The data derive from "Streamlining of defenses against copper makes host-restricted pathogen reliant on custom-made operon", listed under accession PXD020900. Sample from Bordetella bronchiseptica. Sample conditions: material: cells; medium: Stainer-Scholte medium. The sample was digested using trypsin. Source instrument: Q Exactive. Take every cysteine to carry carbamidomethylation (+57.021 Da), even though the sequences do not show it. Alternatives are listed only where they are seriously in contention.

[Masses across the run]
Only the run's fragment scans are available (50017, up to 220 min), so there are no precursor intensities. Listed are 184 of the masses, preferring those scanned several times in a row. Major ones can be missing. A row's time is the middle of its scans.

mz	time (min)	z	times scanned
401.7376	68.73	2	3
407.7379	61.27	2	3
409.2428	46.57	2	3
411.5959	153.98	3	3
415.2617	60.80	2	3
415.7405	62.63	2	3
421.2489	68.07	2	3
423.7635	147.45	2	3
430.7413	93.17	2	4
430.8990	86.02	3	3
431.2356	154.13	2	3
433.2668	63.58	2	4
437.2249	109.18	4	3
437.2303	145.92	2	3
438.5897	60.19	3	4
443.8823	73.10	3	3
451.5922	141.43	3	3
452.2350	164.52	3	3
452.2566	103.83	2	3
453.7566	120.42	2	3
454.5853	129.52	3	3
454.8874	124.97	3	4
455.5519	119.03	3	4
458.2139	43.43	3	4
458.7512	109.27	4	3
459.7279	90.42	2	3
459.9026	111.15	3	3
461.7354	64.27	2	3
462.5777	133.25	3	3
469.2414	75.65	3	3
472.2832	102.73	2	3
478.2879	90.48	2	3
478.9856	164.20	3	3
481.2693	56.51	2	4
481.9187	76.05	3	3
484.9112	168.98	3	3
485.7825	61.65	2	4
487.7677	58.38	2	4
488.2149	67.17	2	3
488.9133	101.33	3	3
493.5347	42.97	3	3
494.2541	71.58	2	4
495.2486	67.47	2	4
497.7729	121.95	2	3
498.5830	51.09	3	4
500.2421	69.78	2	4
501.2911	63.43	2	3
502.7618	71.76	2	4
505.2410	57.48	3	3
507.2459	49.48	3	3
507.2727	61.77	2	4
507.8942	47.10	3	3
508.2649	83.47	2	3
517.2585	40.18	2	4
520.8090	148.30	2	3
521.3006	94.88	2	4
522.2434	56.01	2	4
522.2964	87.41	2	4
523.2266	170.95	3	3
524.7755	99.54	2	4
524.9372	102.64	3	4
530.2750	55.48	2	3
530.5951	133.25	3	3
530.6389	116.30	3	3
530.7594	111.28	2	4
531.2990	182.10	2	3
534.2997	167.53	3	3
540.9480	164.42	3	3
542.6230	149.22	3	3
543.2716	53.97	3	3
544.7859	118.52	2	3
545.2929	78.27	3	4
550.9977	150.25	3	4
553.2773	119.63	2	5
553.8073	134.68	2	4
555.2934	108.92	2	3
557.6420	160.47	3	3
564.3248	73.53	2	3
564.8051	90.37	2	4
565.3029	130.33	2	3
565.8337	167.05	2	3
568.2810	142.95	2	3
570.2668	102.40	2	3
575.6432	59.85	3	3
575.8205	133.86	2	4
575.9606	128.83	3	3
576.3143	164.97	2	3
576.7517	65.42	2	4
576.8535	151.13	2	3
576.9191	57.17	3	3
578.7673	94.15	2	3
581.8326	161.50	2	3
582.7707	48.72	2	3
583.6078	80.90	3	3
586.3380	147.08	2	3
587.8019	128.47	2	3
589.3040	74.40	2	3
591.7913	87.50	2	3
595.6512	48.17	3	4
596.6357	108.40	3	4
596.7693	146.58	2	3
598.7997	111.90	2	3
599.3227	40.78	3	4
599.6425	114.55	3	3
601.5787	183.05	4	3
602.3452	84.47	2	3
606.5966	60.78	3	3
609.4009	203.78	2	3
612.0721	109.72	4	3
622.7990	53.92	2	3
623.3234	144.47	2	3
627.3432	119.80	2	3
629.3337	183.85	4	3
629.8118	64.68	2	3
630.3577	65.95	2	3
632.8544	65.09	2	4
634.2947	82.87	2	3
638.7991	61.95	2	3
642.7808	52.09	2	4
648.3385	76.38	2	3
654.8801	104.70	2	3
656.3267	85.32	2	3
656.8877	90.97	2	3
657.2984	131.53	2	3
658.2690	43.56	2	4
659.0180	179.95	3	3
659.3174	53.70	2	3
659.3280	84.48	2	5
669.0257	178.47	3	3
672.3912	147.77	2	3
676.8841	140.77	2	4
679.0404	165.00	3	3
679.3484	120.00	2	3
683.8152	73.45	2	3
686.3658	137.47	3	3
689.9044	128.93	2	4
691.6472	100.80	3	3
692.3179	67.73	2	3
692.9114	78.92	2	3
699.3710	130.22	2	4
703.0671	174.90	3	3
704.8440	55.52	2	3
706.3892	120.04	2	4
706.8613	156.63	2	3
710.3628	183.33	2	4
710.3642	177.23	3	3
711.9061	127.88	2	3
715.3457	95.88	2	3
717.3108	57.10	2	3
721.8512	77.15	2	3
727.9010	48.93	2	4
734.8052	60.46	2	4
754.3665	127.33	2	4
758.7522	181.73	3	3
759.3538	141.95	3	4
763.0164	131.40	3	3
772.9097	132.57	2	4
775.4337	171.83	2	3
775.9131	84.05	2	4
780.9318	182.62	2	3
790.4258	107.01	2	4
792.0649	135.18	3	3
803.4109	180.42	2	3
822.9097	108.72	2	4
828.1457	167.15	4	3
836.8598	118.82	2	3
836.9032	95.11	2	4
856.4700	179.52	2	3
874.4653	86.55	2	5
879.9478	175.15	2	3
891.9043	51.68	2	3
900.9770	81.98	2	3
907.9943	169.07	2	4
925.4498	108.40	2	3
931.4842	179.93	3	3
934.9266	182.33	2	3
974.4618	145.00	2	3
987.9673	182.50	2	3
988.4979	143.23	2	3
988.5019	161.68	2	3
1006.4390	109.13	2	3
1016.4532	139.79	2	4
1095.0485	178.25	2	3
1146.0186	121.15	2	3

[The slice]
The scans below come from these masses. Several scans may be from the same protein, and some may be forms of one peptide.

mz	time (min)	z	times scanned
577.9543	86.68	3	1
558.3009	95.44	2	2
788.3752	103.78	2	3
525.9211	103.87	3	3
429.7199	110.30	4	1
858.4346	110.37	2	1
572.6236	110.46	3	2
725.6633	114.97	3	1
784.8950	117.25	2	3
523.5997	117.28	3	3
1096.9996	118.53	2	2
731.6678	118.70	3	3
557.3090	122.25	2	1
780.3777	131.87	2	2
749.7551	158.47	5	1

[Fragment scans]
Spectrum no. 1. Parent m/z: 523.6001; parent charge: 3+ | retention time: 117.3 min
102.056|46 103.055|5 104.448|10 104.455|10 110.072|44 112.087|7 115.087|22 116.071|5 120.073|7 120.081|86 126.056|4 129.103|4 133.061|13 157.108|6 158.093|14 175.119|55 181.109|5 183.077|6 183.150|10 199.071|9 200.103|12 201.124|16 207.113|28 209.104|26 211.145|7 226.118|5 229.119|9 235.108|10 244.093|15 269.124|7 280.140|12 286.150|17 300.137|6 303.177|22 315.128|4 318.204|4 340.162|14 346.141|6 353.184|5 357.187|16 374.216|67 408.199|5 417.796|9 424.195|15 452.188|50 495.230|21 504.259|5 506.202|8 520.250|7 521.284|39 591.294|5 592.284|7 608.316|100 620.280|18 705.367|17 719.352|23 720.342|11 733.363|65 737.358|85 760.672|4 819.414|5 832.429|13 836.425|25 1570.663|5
Peptide call: DQAHAPIVESFAQR
Posterior probability: 0.99
Alternatives: none in contention
From: 2-oxoglutarate dehydrogenase E1 component (odhA, A0A0H3LU49)
Fragment annotation:
102.056 Imm-E
110.072 Imm-H
112.087 Imm-R-17
120.081 Imm-F
157.108 y1-18
158.093 y1-17
175.119 y1
181.109 internal AH-28
183.150 internal PI-28
200.103 internal QA
201.124 internal VE-28
207.113 internal SF-28
209.104 internal AH
211.145 internal PI
229.119 internal VE
235.108 internal SF
244.093 b2
280.140 internal AHA
286.150 y2-17
303.177 y2
315.128 b3
357.187 y3-17
374.216 y3
408.199 internal QAHA
424.195 a4
452.188 b4
504.259 y4-17
506.202 b5-17
521.284 y4
591.294 y5-17
592.284 a6
608.316 y5
620.280 b6
705.367 a7
719.352 y6-18
733.363 b7
737.358 y6
832.429 b8
836.425 y7

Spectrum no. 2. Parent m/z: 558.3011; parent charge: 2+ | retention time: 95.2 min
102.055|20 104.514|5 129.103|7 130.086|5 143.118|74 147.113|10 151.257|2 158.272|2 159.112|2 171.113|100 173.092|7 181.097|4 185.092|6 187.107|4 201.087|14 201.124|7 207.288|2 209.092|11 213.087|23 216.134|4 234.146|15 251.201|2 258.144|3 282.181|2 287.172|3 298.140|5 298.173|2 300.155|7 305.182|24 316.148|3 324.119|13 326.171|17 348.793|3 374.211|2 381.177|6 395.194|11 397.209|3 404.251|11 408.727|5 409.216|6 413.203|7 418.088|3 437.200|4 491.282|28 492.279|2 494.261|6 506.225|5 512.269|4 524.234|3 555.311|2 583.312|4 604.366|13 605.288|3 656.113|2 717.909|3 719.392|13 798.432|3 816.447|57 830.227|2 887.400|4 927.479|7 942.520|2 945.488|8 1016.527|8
Peptide call: VAEPDLSVASK
Posterior probability: 0.99
Alternatives: none in contention
From: 2-oxoglutarate dehydrogenase E1 component (odhA, A0A0H3LU49)
Fragment annotation:
102.055 Imm-E
129.103 y1-18
130.086 y1-17
143.118 a2
147.113 y1
159.112 internal SV-28
171.113 b2
173.092 internal AE-28
185.092 internal PD-28
187.107 internal SV
201.087 internal AE
201.124 internal LS
213.087 internal PD
216.134 y2-18
234.146 y2
258.144 internal SVA
287.172 y3-18
298.140 internal AEP
300.155 b3
305.182 y3
316.148 internal DLS
326.171 internal PDL
397.209 b4
404.251 y4
408.727 y8^2
413.203 internal PDLS
491.282 y5
512.269 internal PDLSV
583.312 internal PDLSVA
604.366 y6
719.392 y7
798.432 y8-18
816.447 y8
927.479 y9-18
945.488 y9
1016.527 y10

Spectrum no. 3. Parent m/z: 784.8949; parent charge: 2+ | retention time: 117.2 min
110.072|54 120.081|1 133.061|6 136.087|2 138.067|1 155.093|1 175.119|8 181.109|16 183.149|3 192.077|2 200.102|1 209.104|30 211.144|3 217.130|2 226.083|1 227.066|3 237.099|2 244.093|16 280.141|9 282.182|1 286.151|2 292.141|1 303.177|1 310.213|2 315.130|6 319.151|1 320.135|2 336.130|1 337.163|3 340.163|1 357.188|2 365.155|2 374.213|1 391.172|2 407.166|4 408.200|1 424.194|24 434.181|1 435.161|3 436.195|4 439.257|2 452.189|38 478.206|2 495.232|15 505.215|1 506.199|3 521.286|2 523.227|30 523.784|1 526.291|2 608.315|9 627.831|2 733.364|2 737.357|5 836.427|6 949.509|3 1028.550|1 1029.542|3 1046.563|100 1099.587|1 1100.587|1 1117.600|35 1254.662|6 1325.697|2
Same neutral mass as scan 1, at another charge and at about the same time. The peaks in common include scan 1's b7, y1, y2, y3, y4, y5, y6 and y7.
Peptide call: DQAHAPIVESFAQR
Posterior probability: 0.99
Alternatives: none in contention
From: 2-oxoglutarate dehydrogenase E1 component (odhA, A0A0H3LU49)
Fragment annotation:
110.072 Imm-H
120.081 Imm-F
175.119 y1
181.109 internal AH-28
183.149 internal PI-28
200.102 internal QA
209.104 internal AH
211.144 internal PI
226.083 b2-18
227.066 b2-17
244.093 b2
280.141 internal AHA
282.182 internal API
286.151 y2-17
303.177 y2
310.213 internal PIV
315.130 b3
337.163 internal QAH
357.188 y3-17
374.213 y3
408.200 internal QAHA
424.194 a4
434.181 b4-18
435.161 b4-17
439.257 internal PIVE
452.189 b4
495.232 a5
505.215 b5-18
506.199 b5-17
521.286 y4
523.227 b5
523.784 y9^2
526.291 internal PIVES
608.315 y5
627.831 y11^2
733.364 b7
737.357 y6
836.427 y7
949.509 y8
1028.550 y9-18
1029.542 y9-17
1046.563 y9
1099.587 y10-18
1100.587 y10-18 M+1
1117.600 y10
1254.662 y11
1325.697 y12

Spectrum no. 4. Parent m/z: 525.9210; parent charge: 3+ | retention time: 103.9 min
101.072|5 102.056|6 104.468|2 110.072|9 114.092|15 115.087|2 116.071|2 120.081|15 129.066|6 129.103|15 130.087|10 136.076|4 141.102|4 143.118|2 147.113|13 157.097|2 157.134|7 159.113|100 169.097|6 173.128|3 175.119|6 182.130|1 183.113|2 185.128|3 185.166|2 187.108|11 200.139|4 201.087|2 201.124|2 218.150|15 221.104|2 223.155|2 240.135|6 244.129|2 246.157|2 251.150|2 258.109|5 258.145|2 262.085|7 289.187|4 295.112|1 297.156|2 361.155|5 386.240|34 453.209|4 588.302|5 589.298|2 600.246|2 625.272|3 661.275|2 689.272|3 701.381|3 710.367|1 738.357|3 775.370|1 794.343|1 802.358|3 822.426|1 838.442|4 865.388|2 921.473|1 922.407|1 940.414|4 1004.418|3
Peptide call: SVGAEFM[Oxidation]HISDPAAK
Posterior probability: 0.99
Alternatives: none in contention
From: 2-oxoglutarate dehydrogenase E1 component (odhA, A0A0H3LU49)
Fragment annotation:
101.072 internal GA-28
102.056 Imm-E
110.072 Imm-H
120.081 Imm-F
129.066 internal GA
129.103 y1-18
130.087 y1-17
147.113 y1
157.097 internal VG
159.113 a2
169.097 b2-18
187.108 b2
200.139 y2-18
201.087 internal AE
201.124 y2-17
218.150 y2
223.155 internal HI-28
240.135 internal PAA
244.129 b3
251.150 internal HI
258.109 internal GAE
289.187 y3
295.112 internal FM[Oxidation]
297.156 b4-18
386.240 y4
453.209 internal HISD
588.302 y6
701.381 y7
838.442 y8
921.473 y9-64

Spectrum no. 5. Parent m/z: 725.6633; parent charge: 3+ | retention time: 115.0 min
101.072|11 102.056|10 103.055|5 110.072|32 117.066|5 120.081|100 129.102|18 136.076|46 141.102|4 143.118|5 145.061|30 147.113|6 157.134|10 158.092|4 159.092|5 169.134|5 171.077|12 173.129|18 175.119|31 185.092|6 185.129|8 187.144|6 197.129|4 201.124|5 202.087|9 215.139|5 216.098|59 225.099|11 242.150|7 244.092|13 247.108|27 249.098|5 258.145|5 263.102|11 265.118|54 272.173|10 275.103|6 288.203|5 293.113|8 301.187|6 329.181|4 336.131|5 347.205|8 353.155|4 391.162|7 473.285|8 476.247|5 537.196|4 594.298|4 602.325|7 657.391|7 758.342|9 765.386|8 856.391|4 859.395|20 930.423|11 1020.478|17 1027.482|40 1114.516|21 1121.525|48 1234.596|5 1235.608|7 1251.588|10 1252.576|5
Peptide call: EYFDQLQHSPATD[Dehydrated]GQEATR
Posterior probability: 0.85
Alternatives: something else (confidence 0.15)
From: 2-oxoglutarate dehydrogenase E1 component (odhA, A0A0H3LU49)
Fragment annotation:
101.072 Imm-Q
102.056 a1
110.072 Imm-H
120.081 Imm-F
136.076 Imm-Y
158.092 y1-17
175.119 y1
185.092 internal SP
216.098 internal DQ-28
225.099 internal HS
242.150 internal QL
244.092 internal DQ
263.102 internal FD
265.118 a2
275.103 b2-18
293.113 b2
347.205 y3
353.155 internal QHS
391.162 internal FDQ
476.247 y4
537.196 b4-18
758.342 y7
859.395 y8
930.423 y9
1027.482 y10
1114.516 y11
1251.588 y12

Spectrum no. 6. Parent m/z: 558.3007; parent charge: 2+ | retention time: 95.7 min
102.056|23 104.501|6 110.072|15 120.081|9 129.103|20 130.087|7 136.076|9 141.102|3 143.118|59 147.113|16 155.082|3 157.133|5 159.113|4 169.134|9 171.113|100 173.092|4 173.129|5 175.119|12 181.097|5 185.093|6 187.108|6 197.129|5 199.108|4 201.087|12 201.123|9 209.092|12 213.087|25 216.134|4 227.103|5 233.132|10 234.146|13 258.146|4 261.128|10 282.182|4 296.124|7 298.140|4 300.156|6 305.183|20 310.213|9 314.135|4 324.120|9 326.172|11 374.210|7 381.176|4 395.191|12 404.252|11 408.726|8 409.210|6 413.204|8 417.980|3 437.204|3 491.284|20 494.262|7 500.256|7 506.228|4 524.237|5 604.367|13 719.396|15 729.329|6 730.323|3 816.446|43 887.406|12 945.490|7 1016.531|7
Same precursor as scan 2. The peaks in common include scan 2's y4, y5, y6, y7, y8, y8^2, y9 and y10.
Peptide call: VAEPDLSVASK
Posterior probability: 0.99
Alternatives: none in contention
From: 2-oxoglutarate dehydrogenase E1 component (odhA, A0A0H3LU49)
Fragment annotation:
102.056 Imm-E
129.103 y1-18
130.087 y1-17
143.118 a2
147.113 y1
159.113 internal SV-28
171.113 b2
173.092 internal AE-28
173.129 internal LS-28
185.093 internal PD-28
187.108 internal SV
199.108 internal EP-28
201.087 internal AE
201.123 internal LS
209.092 internal EP-18
213.087 internal PD
216.134 y2-18
227.103 internal EP
234.146 y2
258.146 internal SVA
298.140 internal AEP
300.156 b3
305.183 y3
326.172 internal PDL
404.252 y4
408.726 y8^2
413.204 internal PDLS
491.284 y5
500.256 y10-17^2
604.367 y6
719.396 y7
816.446 y8
945.490 y9
1016.531 y10

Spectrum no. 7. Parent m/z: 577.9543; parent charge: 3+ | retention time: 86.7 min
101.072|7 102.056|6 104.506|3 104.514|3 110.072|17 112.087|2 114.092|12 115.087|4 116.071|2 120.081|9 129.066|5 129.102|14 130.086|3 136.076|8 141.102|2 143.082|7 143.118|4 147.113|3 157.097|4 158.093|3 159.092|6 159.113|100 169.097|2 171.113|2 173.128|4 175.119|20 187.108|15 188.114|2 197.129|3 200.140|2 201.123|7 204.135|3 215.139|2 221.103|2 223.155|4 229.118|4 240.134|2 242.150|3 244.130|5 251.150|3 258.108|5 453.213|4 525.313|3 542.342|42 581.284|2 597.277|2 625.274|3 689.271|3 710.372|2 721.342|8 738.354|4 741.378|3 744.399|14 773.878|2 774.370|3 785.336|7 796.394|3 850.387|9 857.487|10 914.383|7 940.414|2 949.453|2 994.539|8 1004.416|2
Relative to scan 4, the neutral mass is about 156.10 Da heavier. Recurring here: scan 4's b2 and b3. Shifted by that mass: that scan's y4 to 542.342 (y5 here), y6 to 744.399 (y7 here), y7 to 857.487 (y8 here), y8 to 994.539 (y9 here).
Peptide call: SVGAEFM[Oxidation]HISDPAAKR
Posterior probability: 0.90
Alternatives: none in contention
From: 2-oxoglutarate dehydrogenase E1 component (odhA, A0A0H3LU49)
Fragment annotation:
101.072 internal GA-28
102.056 Imm-E
110.072 Imm-H
112.087 Imm-R-17
115.087 internal AA-28
120.081 Imm-F
129.066 internal GA
129.102 internal VG-28
143.082 internal AA
157.097 internal VG
158.093 y1-17
159.113 a2
169.097 b2-18
173.128 internal IS-28
175.119 y1
187.108 b2
200.140 internal AK
201.123 internal IS
223.155 internal HI-28
240.134 internal PAA
244.130 b3
251.150 internal HI
258.108 internal GAE
453.213 internal HISD
525.313 y5-17
542.342 y5
744.399 y7
857.487 y8
994.539 y9

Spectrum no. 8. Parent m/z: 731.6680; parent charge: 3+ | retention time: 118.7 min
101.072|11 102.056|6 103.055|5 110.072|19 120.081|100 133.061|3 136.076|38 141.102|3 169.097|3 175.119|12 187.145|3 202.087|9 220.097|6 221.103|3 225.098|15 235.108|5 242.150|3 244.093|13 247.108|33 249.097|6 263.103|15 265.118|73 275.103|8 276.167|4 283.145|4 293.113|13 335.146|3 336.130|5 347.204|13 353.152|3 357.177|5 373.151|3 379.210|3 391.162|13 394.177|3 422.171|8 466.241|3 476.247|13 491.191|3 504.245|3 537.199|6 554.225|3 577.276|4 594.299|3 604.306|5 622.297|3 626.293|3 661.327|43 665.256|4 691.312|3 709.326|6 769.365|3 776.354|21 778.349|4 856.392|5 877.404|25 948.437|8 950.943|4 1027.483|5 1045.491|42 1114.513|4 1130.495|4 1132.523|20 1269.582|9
Compared with scan 5, this peptide measures about 18.01 Da heavier. Shared peaks include scan 5's b2, y1, y3 and y4. Moved by the same mass: scan 5's y7 to 776.354, y8 to 877.404, y9 to 948.437, y10 to 1045.491, y11 to 1132.523.
Peptide call: EYFDQLQHSPATDGQEATR
Posterior probability: 0.99
Alternatives: none in contention
From: 2-oxoglutarate dehydrogenase E1 component (odhA, A0A0H3LU49)
Fragment annotation:
101.072 Imm-Q
102.056 a1
110.072 Imm-H
120.081 Imm-F
136.076 Imm-Y
141.102 internal PA-28
169.097 internal PA
175.119 y1
225.098 internal HS
235.108 internal FD-28
242.150 internal QL
244.093 internal DQ
263.103 internal FD
265.118 a2
275.103 b2-18
276.167 y2
293.113 b2
347.204 y3
357.177 internal DQL
379.210 internal LQH
391.162 internal FDQ
422.171 b3-18
466.241 internal LQHS
476.247 y4
504.245 internal FDQL
537.199 b4-18
554.225 internal YFDQ
604.306 y5
626.293 y12-18^2
661.327 y6
665.256 b5-18
709.326 b12^2
776.354 y7
778.349 b6-18
877.404 y8
948.437 y9
950.943 y17^2
1027.483 y10-18
1045.491 y10
1114.513 y11-18
1130.495 b9-18
1132.523 y11
1269.582 y12

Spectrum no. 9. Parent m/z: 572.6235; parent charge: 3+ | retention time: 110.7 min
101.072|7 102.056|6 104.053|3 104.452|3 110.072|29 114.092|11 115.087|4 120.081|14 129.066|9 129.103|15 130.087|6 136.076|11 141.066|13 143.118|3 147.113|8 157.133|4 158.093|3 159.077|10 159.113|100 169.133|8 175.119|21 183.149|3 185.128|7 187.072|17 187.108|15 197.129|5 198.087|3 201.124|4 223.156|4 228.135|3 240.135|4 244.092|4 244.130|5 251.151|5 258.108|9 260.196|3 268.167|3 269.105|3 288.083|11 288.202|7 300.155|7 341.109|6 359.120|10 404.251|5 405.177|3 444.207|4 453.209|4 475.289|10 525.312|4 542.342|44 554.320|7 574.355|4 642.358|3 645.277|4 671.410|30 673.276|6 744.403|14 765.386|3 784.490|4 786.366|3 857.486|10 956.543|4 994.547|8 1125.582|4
Compared with scan 7, the neutral mass is about 15.99 Da lighter. Recurring here: scan 7's b2, b3, y1, y5, y7, y8 and y9.
Peptide call: SVGAEFMHISDPAAKR
Posterior probability: 0.99
Alternatives: none in contention
From: 2-oxoglutarate dehydrogenase E1 component (odhA, A0A0H3LU49)
Fragment annotation:
101.072 internal GA-28
102.056 Imm-E
104.053 Imm-M
110.072 Imm-H
120.081 Imm-F
129.066 internal GA
158.093 y1-17
159.113 a2
175.119 y1
187.108 b2
201.124 internal IS
223.156 internal HI-28
228.135 internal VGA
240.135 internal PAA
244.130 b3
251.151 internal HI
258.108 internal GAE
269.105 internal MH
405.177 internal GAEF
444.207 b5
453.209 internal HISD
525.312 y5-17
542.342 y5
744.403 y7
765.386 y14^2
857.486 y8
994.547 y9
1125.582 y10

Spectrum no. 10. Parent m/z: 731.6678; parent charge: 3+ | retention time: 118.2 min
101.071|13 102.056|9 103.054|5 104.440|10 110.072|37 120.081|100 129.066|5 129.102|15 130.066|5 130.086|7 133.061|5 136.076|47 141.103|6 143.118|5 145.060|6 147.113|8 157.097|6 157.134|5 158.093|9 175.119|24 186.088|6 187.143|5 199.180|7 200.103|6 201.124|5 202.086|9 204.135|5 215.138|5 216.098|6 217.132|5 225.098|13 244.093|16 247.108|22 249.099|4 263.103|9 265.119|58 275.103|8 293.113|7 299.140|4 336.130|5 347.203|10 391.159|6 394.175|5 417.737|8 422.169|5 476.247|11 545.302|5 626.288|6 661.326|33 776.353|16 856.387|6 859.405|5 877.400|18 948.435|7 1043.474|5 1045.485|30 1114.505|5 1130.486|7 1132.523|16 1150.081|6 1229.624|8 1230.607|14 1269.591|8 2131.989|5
Same precursor as scan 8. Shared peaks include that scan's y4, y6, y7, y8, y9, y10, y11 and y12.
Peptide call: EYFDQLQHSPATDGQEATR
Posterior probability: 0.99
Alternatives: none in contention
From: 2-oxoglutarate dehydrogenase E1 component (odhA, A0A0H3LU49)
Fragment annotation:
101.071 Imm-Q
102.056 a1
110.072 Imm-H
120.081 Imm-F
136.076 Imm-Y
158.093 y1-17
175.119 y1
186.088 internal GQ
216.098 internal DQ-28
225.098 internal HS
244.093 internal DQ
263.103 internal FD
265.119 a2
275.103 b2-18
293.113 b2
347.203 y3
391.159 internal FDQ
422.169 b3-18
476.247 y4
626.288 y12-18^2
661.326 y6
776.353 y7
877.400 y8
948.435 y9
1045.485 y10
1114.505 y11-18
1130.486 b9-18
1132.523 y11
1269.591 y12

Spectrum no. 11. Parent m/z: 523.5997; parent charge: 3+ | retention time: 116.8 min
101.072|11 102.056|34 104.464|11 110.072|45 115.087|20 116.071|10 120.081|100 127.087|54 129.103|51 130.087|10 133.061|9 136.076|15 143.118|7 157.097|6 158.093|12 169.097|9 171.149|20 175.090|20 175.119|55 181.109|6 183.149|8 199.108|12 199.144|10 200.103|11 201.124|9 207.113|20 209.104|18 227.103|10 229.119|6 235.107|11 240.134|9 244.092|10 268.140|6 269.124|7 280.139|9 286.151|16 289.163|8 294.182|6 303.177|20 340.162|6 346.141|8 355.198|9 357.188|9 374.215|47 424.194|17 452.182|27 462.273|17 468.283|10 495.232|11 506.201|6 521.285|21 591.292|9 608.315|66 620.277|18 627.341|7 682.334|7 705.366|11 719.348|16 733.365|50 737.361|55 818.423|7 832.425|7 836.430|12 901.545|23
Same precursor as scan 1. The peaks in common include scan 1's b8, y1, y2, y3, y4, y5, y6 and y7.
Peptide call: DQAHAPIVESFAQR
Posterior probability: 0.99
Alternatives: none in contention
From: 2-oxoglutarate dehydrogenase E1 component (odhA, A0A0H3LU49)
Fragment annotation:
101.072 Imm-Q
102.056 Imm-E
110.072 Imm-H
120.081 Imm-F
158.093 y1-17
169.097 internal AP
175.119 y1
181.109 internal AH-28
200.103 internal QA
201.124 internal VE-28
207.113 internal SF-28
209.104 internal AH
229.119 internal VE
235.107 internal SF
244.092 b2
280.139 internal AHA
286.151 y2-17
303.177 y2
357.188 y3-17
374.215 y3
424.194 a4
452.182 b4
506.201 b5-17
521.285 y4
591.292 y5-17
608.315 y5
620.277 b6
705.366 a7
719.348 y6-18
733.365 b7
737.361 y6
818.423 y7-18
832.425 b8
836.430 y7

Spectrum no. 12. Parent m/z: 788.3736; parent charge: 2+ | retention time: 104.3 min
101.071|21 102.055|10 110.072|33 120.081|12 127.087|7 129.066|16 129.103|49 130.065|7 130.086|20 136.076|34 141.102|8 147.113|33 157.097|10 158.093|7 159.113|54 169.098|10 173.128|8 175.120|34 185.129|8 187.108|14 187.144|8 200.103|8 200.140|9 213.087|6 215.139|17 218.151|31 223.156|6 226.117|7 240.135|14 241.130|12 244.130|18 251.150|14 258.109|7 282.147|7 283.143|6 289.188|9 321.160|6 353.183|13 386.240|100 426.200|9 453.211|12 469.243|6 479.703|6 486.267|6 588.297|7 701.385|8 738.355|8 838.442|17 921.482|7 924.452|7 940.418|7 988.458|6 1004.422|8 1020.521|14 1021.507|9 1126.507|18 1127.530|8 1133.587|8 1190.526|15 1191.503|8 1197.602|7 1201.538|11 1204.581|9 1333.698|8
The same neutral mass as scan 4, at another charge and at about the same time. Shared peaks include scan 4's b3, y1, y2, y3, y4, y6, y7 and y8.
Peptide call: SVGAEFM[Oxidation]HISDPAAK
Posterior probability: 0.99
Alternatives: none in contention
From: 2-oxoglutarate dehydrogenase E1 component (odhA, A0A0H3LU49)
Fragment annotation:
101.071 internal GA-28
102.055 Imm-E
110.072 Imm-H
120.081 Imm-F
129.066 internal GA
129.103 y1-18
130.086 y1-17
147.113 y1
157.097 internal VG
159.113 a2
169.098 b2-18
187.108 b2
200.140 y2-18
213.087 internal DP
218.151 y2
223.156 internal HI-28
226.117 b3-18
240.135 internal PAA
244.130 b3
251.150 internal HI
258.109 internal GAE
289.188 y3
386.240 y4
426.200 b5-18
453.211 internal HISD
588.297 y6
701.385 y7
838.442 y8
921.482 y9-64
988.458 b9
1190.526 b11

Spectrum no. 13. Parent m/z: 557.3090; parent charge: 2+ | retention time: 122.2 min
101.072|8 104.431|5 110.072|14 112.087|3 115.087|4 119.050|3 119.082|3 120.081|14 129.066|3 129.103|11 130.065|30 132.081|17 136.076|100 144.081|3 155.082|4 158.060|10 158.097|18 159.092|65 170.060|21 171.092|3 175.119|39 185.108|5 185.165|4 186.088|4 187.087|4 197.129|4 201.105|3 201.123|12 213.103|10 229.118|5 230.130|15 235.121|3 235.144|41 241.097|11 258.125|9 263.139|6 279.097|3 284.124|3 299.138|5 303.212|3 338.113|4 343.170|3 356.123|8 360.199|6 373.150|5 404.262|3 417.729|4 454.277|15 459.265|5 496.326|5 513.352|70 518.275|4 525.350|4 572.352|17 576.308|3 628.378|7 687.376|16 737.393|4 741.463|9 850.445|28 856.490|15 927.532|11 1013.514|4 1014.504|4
Peptide call: WADLDPLKR
Posterior probability: 0.99
Alternatives: none in contention
From: 2-oxoglutarate dehydrogenase E1 component (odhA, A0A0H3LU49)
Fragment annotation:
112.087 Imm-R-17
159.092 Imm-W
175.119 y1
230.130 a2
258.125 b2
303.212 y2
373.150 b3
496.326 y4-17
513.352 y4
628.378 y5
741.463 y6
856.490 y7
927.532 y8
Likely interfering peptide: VYYDLVNAR (2+), giving b2 263.139, y3 360.199, y4 459.265, y5 572.352, y6 687.376, y7 850.445

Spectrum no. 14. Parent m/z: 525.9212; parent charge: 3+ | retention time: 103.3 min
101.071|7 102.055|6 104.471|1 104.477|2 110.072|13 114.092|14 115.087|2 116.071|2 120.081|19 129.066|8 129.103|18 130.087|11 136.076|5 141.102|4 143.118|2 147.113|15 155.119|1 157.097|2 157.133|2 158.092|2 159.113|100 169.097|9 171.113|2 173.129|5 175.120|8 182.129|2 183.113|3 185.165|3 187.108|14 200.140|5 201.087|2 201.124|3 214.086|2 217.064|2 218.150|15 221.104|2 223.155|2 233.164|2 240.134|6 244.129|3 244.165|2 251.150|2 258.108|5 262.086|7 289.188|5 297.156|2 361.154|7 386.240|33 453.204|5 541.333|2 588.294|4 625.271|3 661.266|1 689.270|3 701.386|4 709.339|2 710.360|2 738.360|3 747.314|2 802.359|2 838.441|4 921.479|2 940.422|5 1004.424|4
Same precursor as scan 4. The peaks in common include scan 4's b3, y1, y2, y3, y4, y6, y7 and y8.
Peptide call: SVGAEFM[Oxidation]HISDPAAK
Posterior probability: 0.99
Alternatives: none in contention
From: 2-oxoglutarate dehydrogenase E1 component (odhA, A0A0H3LU49)
Fragment annotation:
101.071 internal GA-28
102.055 Imm-E
110.072 Imm-H
120.081 Imm-F
129.066 internal GA
129.103 y1-18
130.087 y1-17
147.113 y1
157.097 internal VG
159.113 a2
169.097 b2-18
187.108 b2
200.140 y2-18
201.087 internal AE
201.124 y2-17
218.150 y2
223.155 internal HI-28
240.134 internal PAA
244.129 b3
251.150 internal HI
258.108 internal GAE
289.188 y3
297.156 b4-18
386.240 y4
588.294 y6
701.386 y7
838.441 y8
921.479 y9-64

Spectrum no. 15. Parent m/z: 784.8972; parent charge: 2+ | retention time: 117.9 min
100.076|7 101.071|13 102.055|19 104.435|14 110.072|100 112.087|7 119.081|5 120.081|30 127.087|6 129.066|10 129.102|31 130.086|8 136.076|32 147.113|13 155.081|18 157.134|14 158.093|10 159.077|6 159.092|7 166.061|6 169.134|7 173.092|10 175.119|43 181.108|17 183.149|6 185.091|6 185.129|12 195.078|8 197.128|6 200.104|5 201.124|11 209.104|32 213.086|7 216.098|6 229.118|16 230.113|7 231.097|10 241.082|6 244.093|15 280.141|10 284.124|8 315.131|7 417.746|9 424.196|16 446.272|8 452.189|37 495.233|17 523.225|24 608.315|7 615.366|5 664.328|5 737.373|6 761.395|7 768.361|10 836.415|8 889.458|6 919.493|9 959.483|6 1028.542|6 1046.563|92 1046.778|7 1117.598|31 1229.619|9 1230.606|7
Same neutral mass as scan 1, in a different charge state. The peaks in common include that scan's b2, b3, b4, y1, y5 and y7.
Peptide call: DQAHAPIVESFAQR
Posterior probability: 0.99
Alternatives: none in contention
From: 2-oxoglutarate dehydrogenase E1 component (odhA, A0A0H3LU49)
Fragment annotation:
101.071 Imm-Q
102.055 Imm-E
110.072 Imm-H
112.087 Imm-R-17
120.081 Imm-F
158.093 y1-17
175.119 y1
181.108 internal AH-28
200.104 internal QA
201.124 internal VE-28
209.104 internal AH
216.098 a2
229.118 internal VE
244.093 b2
280.141 internal AHA
315.131 b3
424.196 a4
452.189 b4
495.233 a5
523.225 b5
608.315 y5
836.415 y7
1028.542 y9-18
1046.563 y9
1117.598 y10

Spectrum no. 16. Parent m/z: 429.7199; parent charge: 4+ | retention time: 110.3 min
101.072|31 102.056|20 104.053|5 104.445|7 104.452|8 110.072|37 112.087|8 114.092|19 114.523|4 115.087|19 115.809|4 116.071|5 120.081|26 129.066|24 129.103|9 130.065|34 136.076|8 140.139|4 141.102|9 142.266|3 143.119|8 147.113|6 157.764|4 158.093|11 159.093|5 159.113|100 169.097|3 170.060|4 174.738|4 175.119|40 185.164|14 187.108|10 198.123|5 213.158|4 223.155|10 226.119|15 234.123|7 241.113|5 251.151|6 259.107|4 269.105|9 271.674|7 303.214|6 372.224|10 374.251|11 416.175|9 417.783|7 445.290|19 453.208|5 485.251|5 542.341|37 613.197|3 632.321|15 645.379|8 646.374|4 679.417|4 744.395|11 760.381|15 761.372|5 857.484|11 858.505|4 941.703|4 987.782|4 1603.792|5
Same neutral mass as scan 9, at another charge and at about the same time. Recurring here: scan 9's b2, y1, y5, y7 and y8.
Peptide call: SVGAEFMHISDPAAKR
Posterior probability: 0.99
Alternatives: none in contention
From: 2-oxoglutarate dehydrogenase E1 component (odhA, A0A0H3LU49)
Fragment annotation:
101.072 internal GA-28
102.056 Imm-E
104.053 Imm-M
110.072 Imm-H
112.087 Imm-R-17
120.081 Imm-F
129.066 internal GA
158.093 y1-17
159.113 a2
169.097 b2-18
175.119 y1
187.108 b2
223.155 internal HI-28
226.119 b3-18
241.113 internal MH-28
251.151 internal HI
269.105 internal MH
271.674 y5^2
303.214 y2
374.251 y3
416.175 internal FMH
445.290 y4
453.208 internal HISD
542.341 y5
744.395 y7
857.484 y8

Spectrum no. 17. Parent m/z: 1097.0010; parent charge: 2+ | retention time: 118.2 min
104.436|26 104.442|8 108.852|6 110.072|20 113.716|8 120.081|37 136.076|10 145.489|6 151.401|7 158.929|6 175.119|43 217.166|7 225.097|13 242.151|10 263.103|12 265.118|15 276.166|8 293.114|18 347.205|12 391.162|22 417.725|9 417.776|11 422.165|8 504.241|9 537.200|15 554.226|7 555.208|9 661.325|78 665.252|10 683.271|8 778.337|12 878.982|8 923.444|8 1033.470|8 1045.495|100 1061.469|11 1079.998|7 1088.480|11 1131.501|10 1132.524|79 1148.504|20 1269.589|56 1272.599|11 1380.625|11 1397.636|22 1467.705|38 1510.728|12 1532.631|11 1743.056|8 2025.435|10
Same neutral mass as scan 8, at another charge and at about the same time. Shared peaks include that scan's b2, y1, y2, y3, y6, y10, y11 and y12.
Peptide call: EYFDQLQHSPATDGQEATR
Posterior probability: 0.99
Alternatives: none in contention
From: 2-oxoglutarate dehydrogenase E1 component (odhA, A0A0H3LU49)
Fragment annotation:
110.072 Imm-H
120.081 Imm-F
136.076 Imm-Y
175.119 y1
225.097 internal HS
242.151 internal QL
263.103 internal FD
265.118 a2
276.166 y2
293.114 b2
347.205 y3
391.162 internal FDQ
422.165 b3-18
537.200 b4-18
554.226 internal YFDQ
555.208 b4
661.325 y6
665.252 b5-18
683.271 b5
778.337 b6-18
1033.470 a8
1045.495 y10
1061.469 b8
1088.480 precursor-17^2
1132.524 y11
1148.504 b9
1269.589 y12
1380.625 y13-17
1397.636 y13
1510.728 y14

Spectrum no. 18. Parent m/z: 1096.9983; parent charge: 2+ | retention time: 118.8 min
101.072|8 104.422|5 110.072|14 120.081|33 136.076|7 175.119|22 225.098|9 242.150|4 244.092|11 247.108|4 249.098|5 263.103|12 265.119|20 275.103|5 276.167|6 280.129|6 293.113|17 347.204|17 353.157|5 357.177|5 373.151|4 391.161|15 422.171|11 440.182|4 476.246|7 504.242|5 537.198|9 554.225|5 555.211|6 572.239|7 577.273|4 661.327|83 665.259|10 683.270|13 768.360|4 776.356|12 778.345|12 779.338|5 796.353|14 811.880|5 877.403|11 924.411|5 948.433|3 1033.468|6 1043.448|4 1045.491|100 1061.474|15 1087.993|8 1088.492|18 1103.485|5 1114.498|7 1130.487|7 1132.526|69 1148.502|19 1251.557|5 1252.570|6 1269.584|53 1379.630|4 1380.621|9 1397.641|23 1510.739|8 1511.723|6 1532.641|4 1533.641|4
The same neutral mass as scan 8, at another charge and at about the same time. Shared peaks include that scan's y4, y6, y7, y8, y9, y10, y11 and y12.
Peptide call: EYFDQLQHSPATDGQEATR
Posterior probability: 0.99
Alternatives: none in contention
From: 2-oxoglutarate dehydrogenase E1 component (odhA, A0A0H3LU49)
Fragment annotation:
101.072 Imm-Q
110.072 Imm-H
120.081 Imm-F
136.076 Imm-Y
175.119 y1
225.098 internal HS
242.150 internal QL
244.092 internal DQ
263.103 internal FD
265.119 a2
275.103 b2-18
276.167 y2
293.113 b2
347.204 y3
353.157 internal QHS
357.177 internal DQL
391.161 internal FDQ
422.171 b3-18
440.182 b3
476.246 y4
537.198 b4-18
554.225 internal YFDQ
555.211 b4
661.327 y6
665.259 b5-18
683.270 b5
768.360 a6
776.356 y7
778.345 b6-18
796.353 b6
877.403 y8
924.411 b7
948.433 y9
1045.491 y10
1061.474 b8
1087.993 precursor-18^2
1088.492 precursor-17^2
1130.487 b9-18
1132.526 y11
1148.502 b9
1269.584 y12
1379.630 y13-18
1380.621 y13-17
1397.641 y13
1510.739 y14

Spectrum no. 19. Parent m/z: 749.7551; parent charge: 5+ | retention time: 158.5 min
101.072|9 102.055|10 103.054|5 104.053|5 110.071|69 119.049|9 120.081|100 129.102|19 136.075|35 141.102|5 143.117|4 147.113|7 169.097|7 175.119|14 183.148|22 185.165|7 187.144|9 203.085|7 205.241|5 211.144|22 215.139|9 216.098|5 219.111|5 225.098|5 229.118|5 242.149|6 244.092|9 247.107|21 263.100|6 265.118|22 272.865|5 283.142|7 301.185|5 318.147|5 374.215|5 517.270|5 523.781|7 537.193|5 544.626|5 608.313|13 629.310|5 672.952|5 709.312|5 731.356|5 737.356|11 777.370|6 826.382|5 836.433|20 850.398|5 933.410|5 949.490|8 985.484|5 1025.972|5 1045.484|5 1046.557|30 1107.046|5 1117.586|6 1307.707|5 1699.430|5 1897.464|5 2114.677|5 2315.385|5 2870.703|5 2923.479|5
Peptide call: EYFDQLQHSPATDGQEATRDQAHAPIVESFAQR selected as M+2
Posterior probability: 0.60
Alternatives: EYFDQLQHSPATDGQEATRDQ[Deamidated]AHAPIVESFAQR selected as M+1 (confidence 0.20); something else (confidence 0.20)
From: 2-oxoglutarate dehydrogenase E1 component (odhA, A0A0H3LU49), if the peptide is right
Fragment annotation for the leading candidate:
101.072 Imm-Q
102.055 a1
110.071 Imm-H
120.081 Imm-F
136.075 Imm-Y
141.102 internal PA-28
169.097 internal PA
175.119 y1
183.148 internal PI-28
211.144 internal PI
216.098 internal DQ-28
219.111 internal FA
225.098 internal HS
229.118 internal VE
242.149 internal QL
244.092 internal DQ
263.100 internal FD
265.118 a2
374.215 y3
523.781 y9^2
537.193 b4-18
608.313 y5
709.312 b12^2
737.356 y6
836.433 y7
1046.557 y9
1117.586 y10
1307.707 y12-18

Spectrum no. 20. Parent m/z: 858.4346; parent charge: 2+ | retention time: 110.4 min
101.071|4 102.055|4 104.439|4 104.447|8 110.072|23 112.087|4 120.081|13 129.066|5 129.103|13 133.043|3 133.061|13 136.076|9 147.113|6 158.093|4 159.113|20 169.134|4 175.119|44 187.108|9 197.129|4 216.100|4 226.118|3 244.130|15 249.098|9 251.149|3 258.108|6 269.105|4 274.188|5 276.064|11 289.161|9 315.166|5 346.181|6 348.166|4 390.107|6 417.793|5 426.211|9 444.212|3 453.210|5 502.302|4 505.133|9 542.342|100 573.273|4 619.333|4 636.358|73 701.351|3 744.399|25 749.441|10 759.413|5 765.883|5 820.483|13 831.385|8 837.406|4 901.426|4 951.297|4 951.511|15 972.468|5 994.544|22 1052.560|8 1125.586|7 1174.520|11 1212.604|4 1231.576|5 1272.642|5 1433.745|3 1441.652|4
Same neutral mass as scan 16, in a different charge state and at about the same time. Recurring here: scan 16's b2, y1, y5 and y7.
Peptide call: SVGAEFMHISDPAAKR
Posterior probability: 0.99
Alternatives: none in contention
From: 2-oxoglutarate dehydrogenase E1 component (odhA, A0A0H3LU49)
Fragment annotation:
101.071 internal GA-28
102.055 Imm-E
110.072 Imm-H
112.087 Imm-R-17
120.081 Imm-F
129.066 internal GA
158.093 y1-17
159.113 a2
175.119 y1
187.108 b2
226.118 b3-18
244.130 b3
251.149 internal HI
258.108 internal GAE
269.105 internal MH
315.166 b4
444.212 b5
453.210 internal HISD
542.342 y5
573.273 b6-18
701.351 y12^2
744.399 y7
972.468 b9
994.544 y9
1125.586 y10
1174.520 b11
1272.642 y11
Likely interfering peptide: DCNDCTMAIPLHNR (2+), giving b2 276.064, y2 289.161, b3 390.107, b4 505.133, y5 636.358, y6 749.441, y7 820.483, y10 1212.604

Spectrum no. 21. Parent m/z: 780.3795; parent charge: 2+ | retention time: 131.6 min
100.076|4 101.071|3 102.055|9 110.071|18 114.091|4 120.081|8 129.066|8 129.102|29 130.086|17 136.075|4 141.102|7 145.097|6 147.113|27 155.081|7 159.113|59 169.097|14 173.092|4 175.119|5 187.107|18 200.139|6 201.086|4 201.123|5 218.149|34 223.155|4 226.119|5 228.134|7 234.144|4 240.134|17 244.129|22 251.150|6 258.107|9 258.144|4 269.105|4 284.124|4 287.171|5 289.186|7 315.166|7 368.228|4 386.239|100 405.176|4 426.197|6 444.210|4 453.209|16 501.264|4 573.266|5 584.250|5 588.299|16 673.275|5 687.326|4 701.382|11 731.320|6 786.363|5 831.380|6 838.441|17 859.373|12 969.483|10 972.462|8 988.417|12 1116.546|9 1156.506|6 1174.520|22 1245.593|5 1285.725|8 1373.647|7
Compared with scan 12, this peptide measures about 15.99 Da lighter. Recurring here: that scan's b3, y1, y2, y3, y4, y6, y7 and y8. Shifted by that mass: that scan's b9 to 972.462, b11 to 1174.520.
Peptide call: SVGAEFMHISDPAAK
Posterior probability: 0.99
Alternatives: none in contention
From: 2-oxoglutarate dehydrogenase E1 component (odhA, A0A0H3LU49)
Fragment annotation:
101.071 internal GA-28
102.055 Imm-E
110.071 Imm-H
120.081 Imm-F
129.066 internal GA
129.102 y1-18
130.086 y1-17
147.113 y1
159.113 a2
169.097 b2-18
173.092 internal AE-28
187.107 b2
200.139 y2-18
201.086 internal AE
201.123 y2-17
218.149 y2
223.155 internal HI-28
226.119 b3-18
228.134 internal VGA
240.134 internal PAA
244.129 b3
251.150 internal HI
258.107 internal GAE
269.105 internal MH
284.124 internal DPA
287.171 a4
289.186 y3
315.166 b4
368.228 y4-18
386.239 y4
405.176 internal GAEF
426.197 b5-18
444.210 b5
453.209 internal HISD
501.264 y5
573.266 b6-18
588.299 y6
687.326 y13^2
701.382 y7
831.380 a8
838.441 y8
859.373 b8
969.483 y9
972.462 b9
1116.546 y10
1156.506 b11-18
1174.520 b11
1245.593 y11
1373.647 y13

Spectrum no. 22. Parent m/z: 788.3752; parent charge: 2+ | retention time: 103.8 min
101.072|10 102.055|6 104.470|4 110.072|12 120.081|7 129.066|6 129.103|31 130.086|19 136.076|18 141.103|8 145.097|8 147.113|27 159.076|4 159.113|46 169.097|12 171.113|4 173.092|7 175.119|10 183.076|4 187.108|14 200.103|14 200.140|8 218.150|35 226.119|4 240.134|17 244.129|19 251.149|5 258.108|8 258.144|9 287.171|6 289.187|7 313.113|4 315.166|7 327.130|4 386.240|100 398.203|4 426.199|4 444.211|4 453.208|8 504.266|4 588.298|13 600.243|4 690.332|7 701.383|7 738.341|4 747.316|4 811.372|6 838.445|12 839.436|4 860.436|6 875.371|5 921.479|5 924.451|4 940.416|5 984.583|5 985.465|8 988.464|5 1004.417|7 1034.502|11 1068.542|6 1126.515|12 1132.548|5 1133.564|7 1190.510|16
Same precursor as scan 12. Recurring here: that scan's b11, y1, y2, y3, y4, y6, y7 and y8.
Peptide call: SVGAEFM[Oxidation]HISDPAAK
Posterior probability: 0.99
Alternatives: none in contention
From: 2-oxoglutarate dehydrogenase E1 component (odhA, A0A0H3LU49)
Fragment annotation:
101.072 internal GA-28
102.055 Imm-E
110.072 Imm-H
120.081 Imm-F
129.066 internal GA
129.103 y1-18
130.086 y1-17
147.113 y1
159.113 a2
169.097 b2-18
187.108 b2
200.140 y2-18
218.150 y2
226.119 b3-18
240.134 internal PAA
244.129 b3
251.149 internal HI
258.108 internal GAE
287.171 a4
289.187 y3
315.166 b4
386.240 y4
426.199 b5-18
444.211 b5
453.208 internal HISD
588.298 y6
701.383 y7
811.372 b8-64
838.445 y8
875.371 b8
921.479 y9-64
988.464 b9
1068.542 y10-64
1126.515 b11-64
1132.548 y10
1190.510 b11

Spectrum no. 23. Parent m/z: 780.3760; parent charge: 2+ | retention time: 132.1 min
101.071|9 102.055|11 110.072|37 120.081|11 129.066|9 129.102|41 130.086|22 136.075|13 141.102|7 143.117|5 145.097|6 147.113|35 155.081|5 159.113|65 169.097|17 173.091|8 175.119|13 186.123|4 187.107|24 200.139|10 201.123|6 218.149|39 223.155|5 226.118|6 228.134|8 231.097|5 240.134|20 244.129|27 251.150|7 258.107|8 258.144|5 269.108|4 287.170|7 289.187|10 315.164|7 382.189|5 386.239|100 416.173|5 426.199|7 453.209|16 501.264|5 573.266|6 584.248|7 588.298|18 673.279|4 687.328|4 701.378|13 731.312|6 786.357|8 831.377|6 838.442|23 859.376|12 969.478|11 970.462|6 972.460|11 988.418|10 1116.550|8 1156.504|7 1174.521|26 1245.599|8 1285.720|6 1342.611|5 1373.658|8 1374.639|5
The same precursor as scan 21. Shared peaks include that scan's y6, y7, y8, y9, y10, y11, y13 and y13^2.
Peptide call: SVGAEFMHISDPAAK
Posterior probability: 0.99
Alternatives: none in contention
From: 2-oxoglutarate dehydrogenase E1 component (odhA, A0A0H3LU49)
Fragment annotation:
101.071 internal GA-28
102.055 Imm-E
110.072 Imm-H
120.081 Imm-F
129.066 internal GA
129.102 y1-18
130.086 y1-17
147.113 y1
159.113 a2
169.097 b2-18
187.107 b2
200.139 y2-18
201.123 y2-17
218.149 y2
223.155 internal HI-28
226.118 b3-18
228.134 internal VGA
240.134 internal PAA
244.129 b3
251.150 internal HI
258.107 internal GAE
269.108 internal MH
287.170 a4
289.187 y3
315.164 b4
382.189 internal MHI
386.239 y4
416.173 internal FMH
426.199 b5-18
453.209 internal HISD
501.264 y5
573.266 b6-18
588.298 y6
687.328 y13^2
701.378 y7
831.377 a8
838.442 y8
859.376 b8
969.478 y9
972.460 b9
1116.550 y10
1156.504 b11-18
1174.521 b11
1245.599 y11
1342.611 b13
1373.658 y13

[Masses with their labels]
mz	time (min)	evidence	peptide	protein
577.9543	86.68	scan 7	SVGAEFM[Oxidation]HISDPAAKR	odhA
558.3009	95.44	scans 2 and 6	VAEPDLSVASK	odhA
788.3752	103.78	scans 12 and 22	SVGAEFM[Oxidation]HISDPAAK	odhA
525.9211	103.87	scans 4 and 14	SVGAEFM[Oxidation]HISDPAAK	odhA
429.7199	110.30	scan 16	SVGAEFMHISDPAAKR	odhA
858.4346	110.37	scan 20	SVGAEFMHISDPAAKR	odhA
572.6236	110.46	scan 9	SVGAEFMHISDPAAKR	odhA
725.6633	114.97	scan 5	EYFDQLQHSPATD[Dehydrated]GQEATR	odhA
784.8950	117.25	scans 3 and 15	DQAHAPIVESFAQR	odhA
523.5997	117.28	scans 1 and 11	DQAHAPIVESFAQR	odhA
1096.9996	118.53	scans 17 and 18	EYFDQLQHSPATDGQEATR	odhA
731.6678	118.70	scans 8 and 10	EYFDQLQHSPATDGQEATR	odhA
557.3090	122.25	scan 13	WADLDPLKR	odhA
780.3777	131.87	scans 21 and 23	SVGAEFMHISDPAAK	odhA
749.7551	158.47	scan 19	EYFDQLQHSPATDGQEATRDQAHAPIVESFAQR selected as M+2 (uncertain)	odhA, if the peptide is right

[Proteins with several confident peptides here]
- Scans 1, 2, 3, 4, 5, 6, 7, 8, 9, 10, 11, 12, 13, 14, 15, 16, 17, 18, 20, 21, 22 and 23: 6 peptides of 2-oxoglutarate dehydrogenase E1 component (odhA, A0A0H3LU49). These scans cover residues 41-73, 83-93, 111-119 and 173-188 of its 956 residues. Scan 19 may belong here too.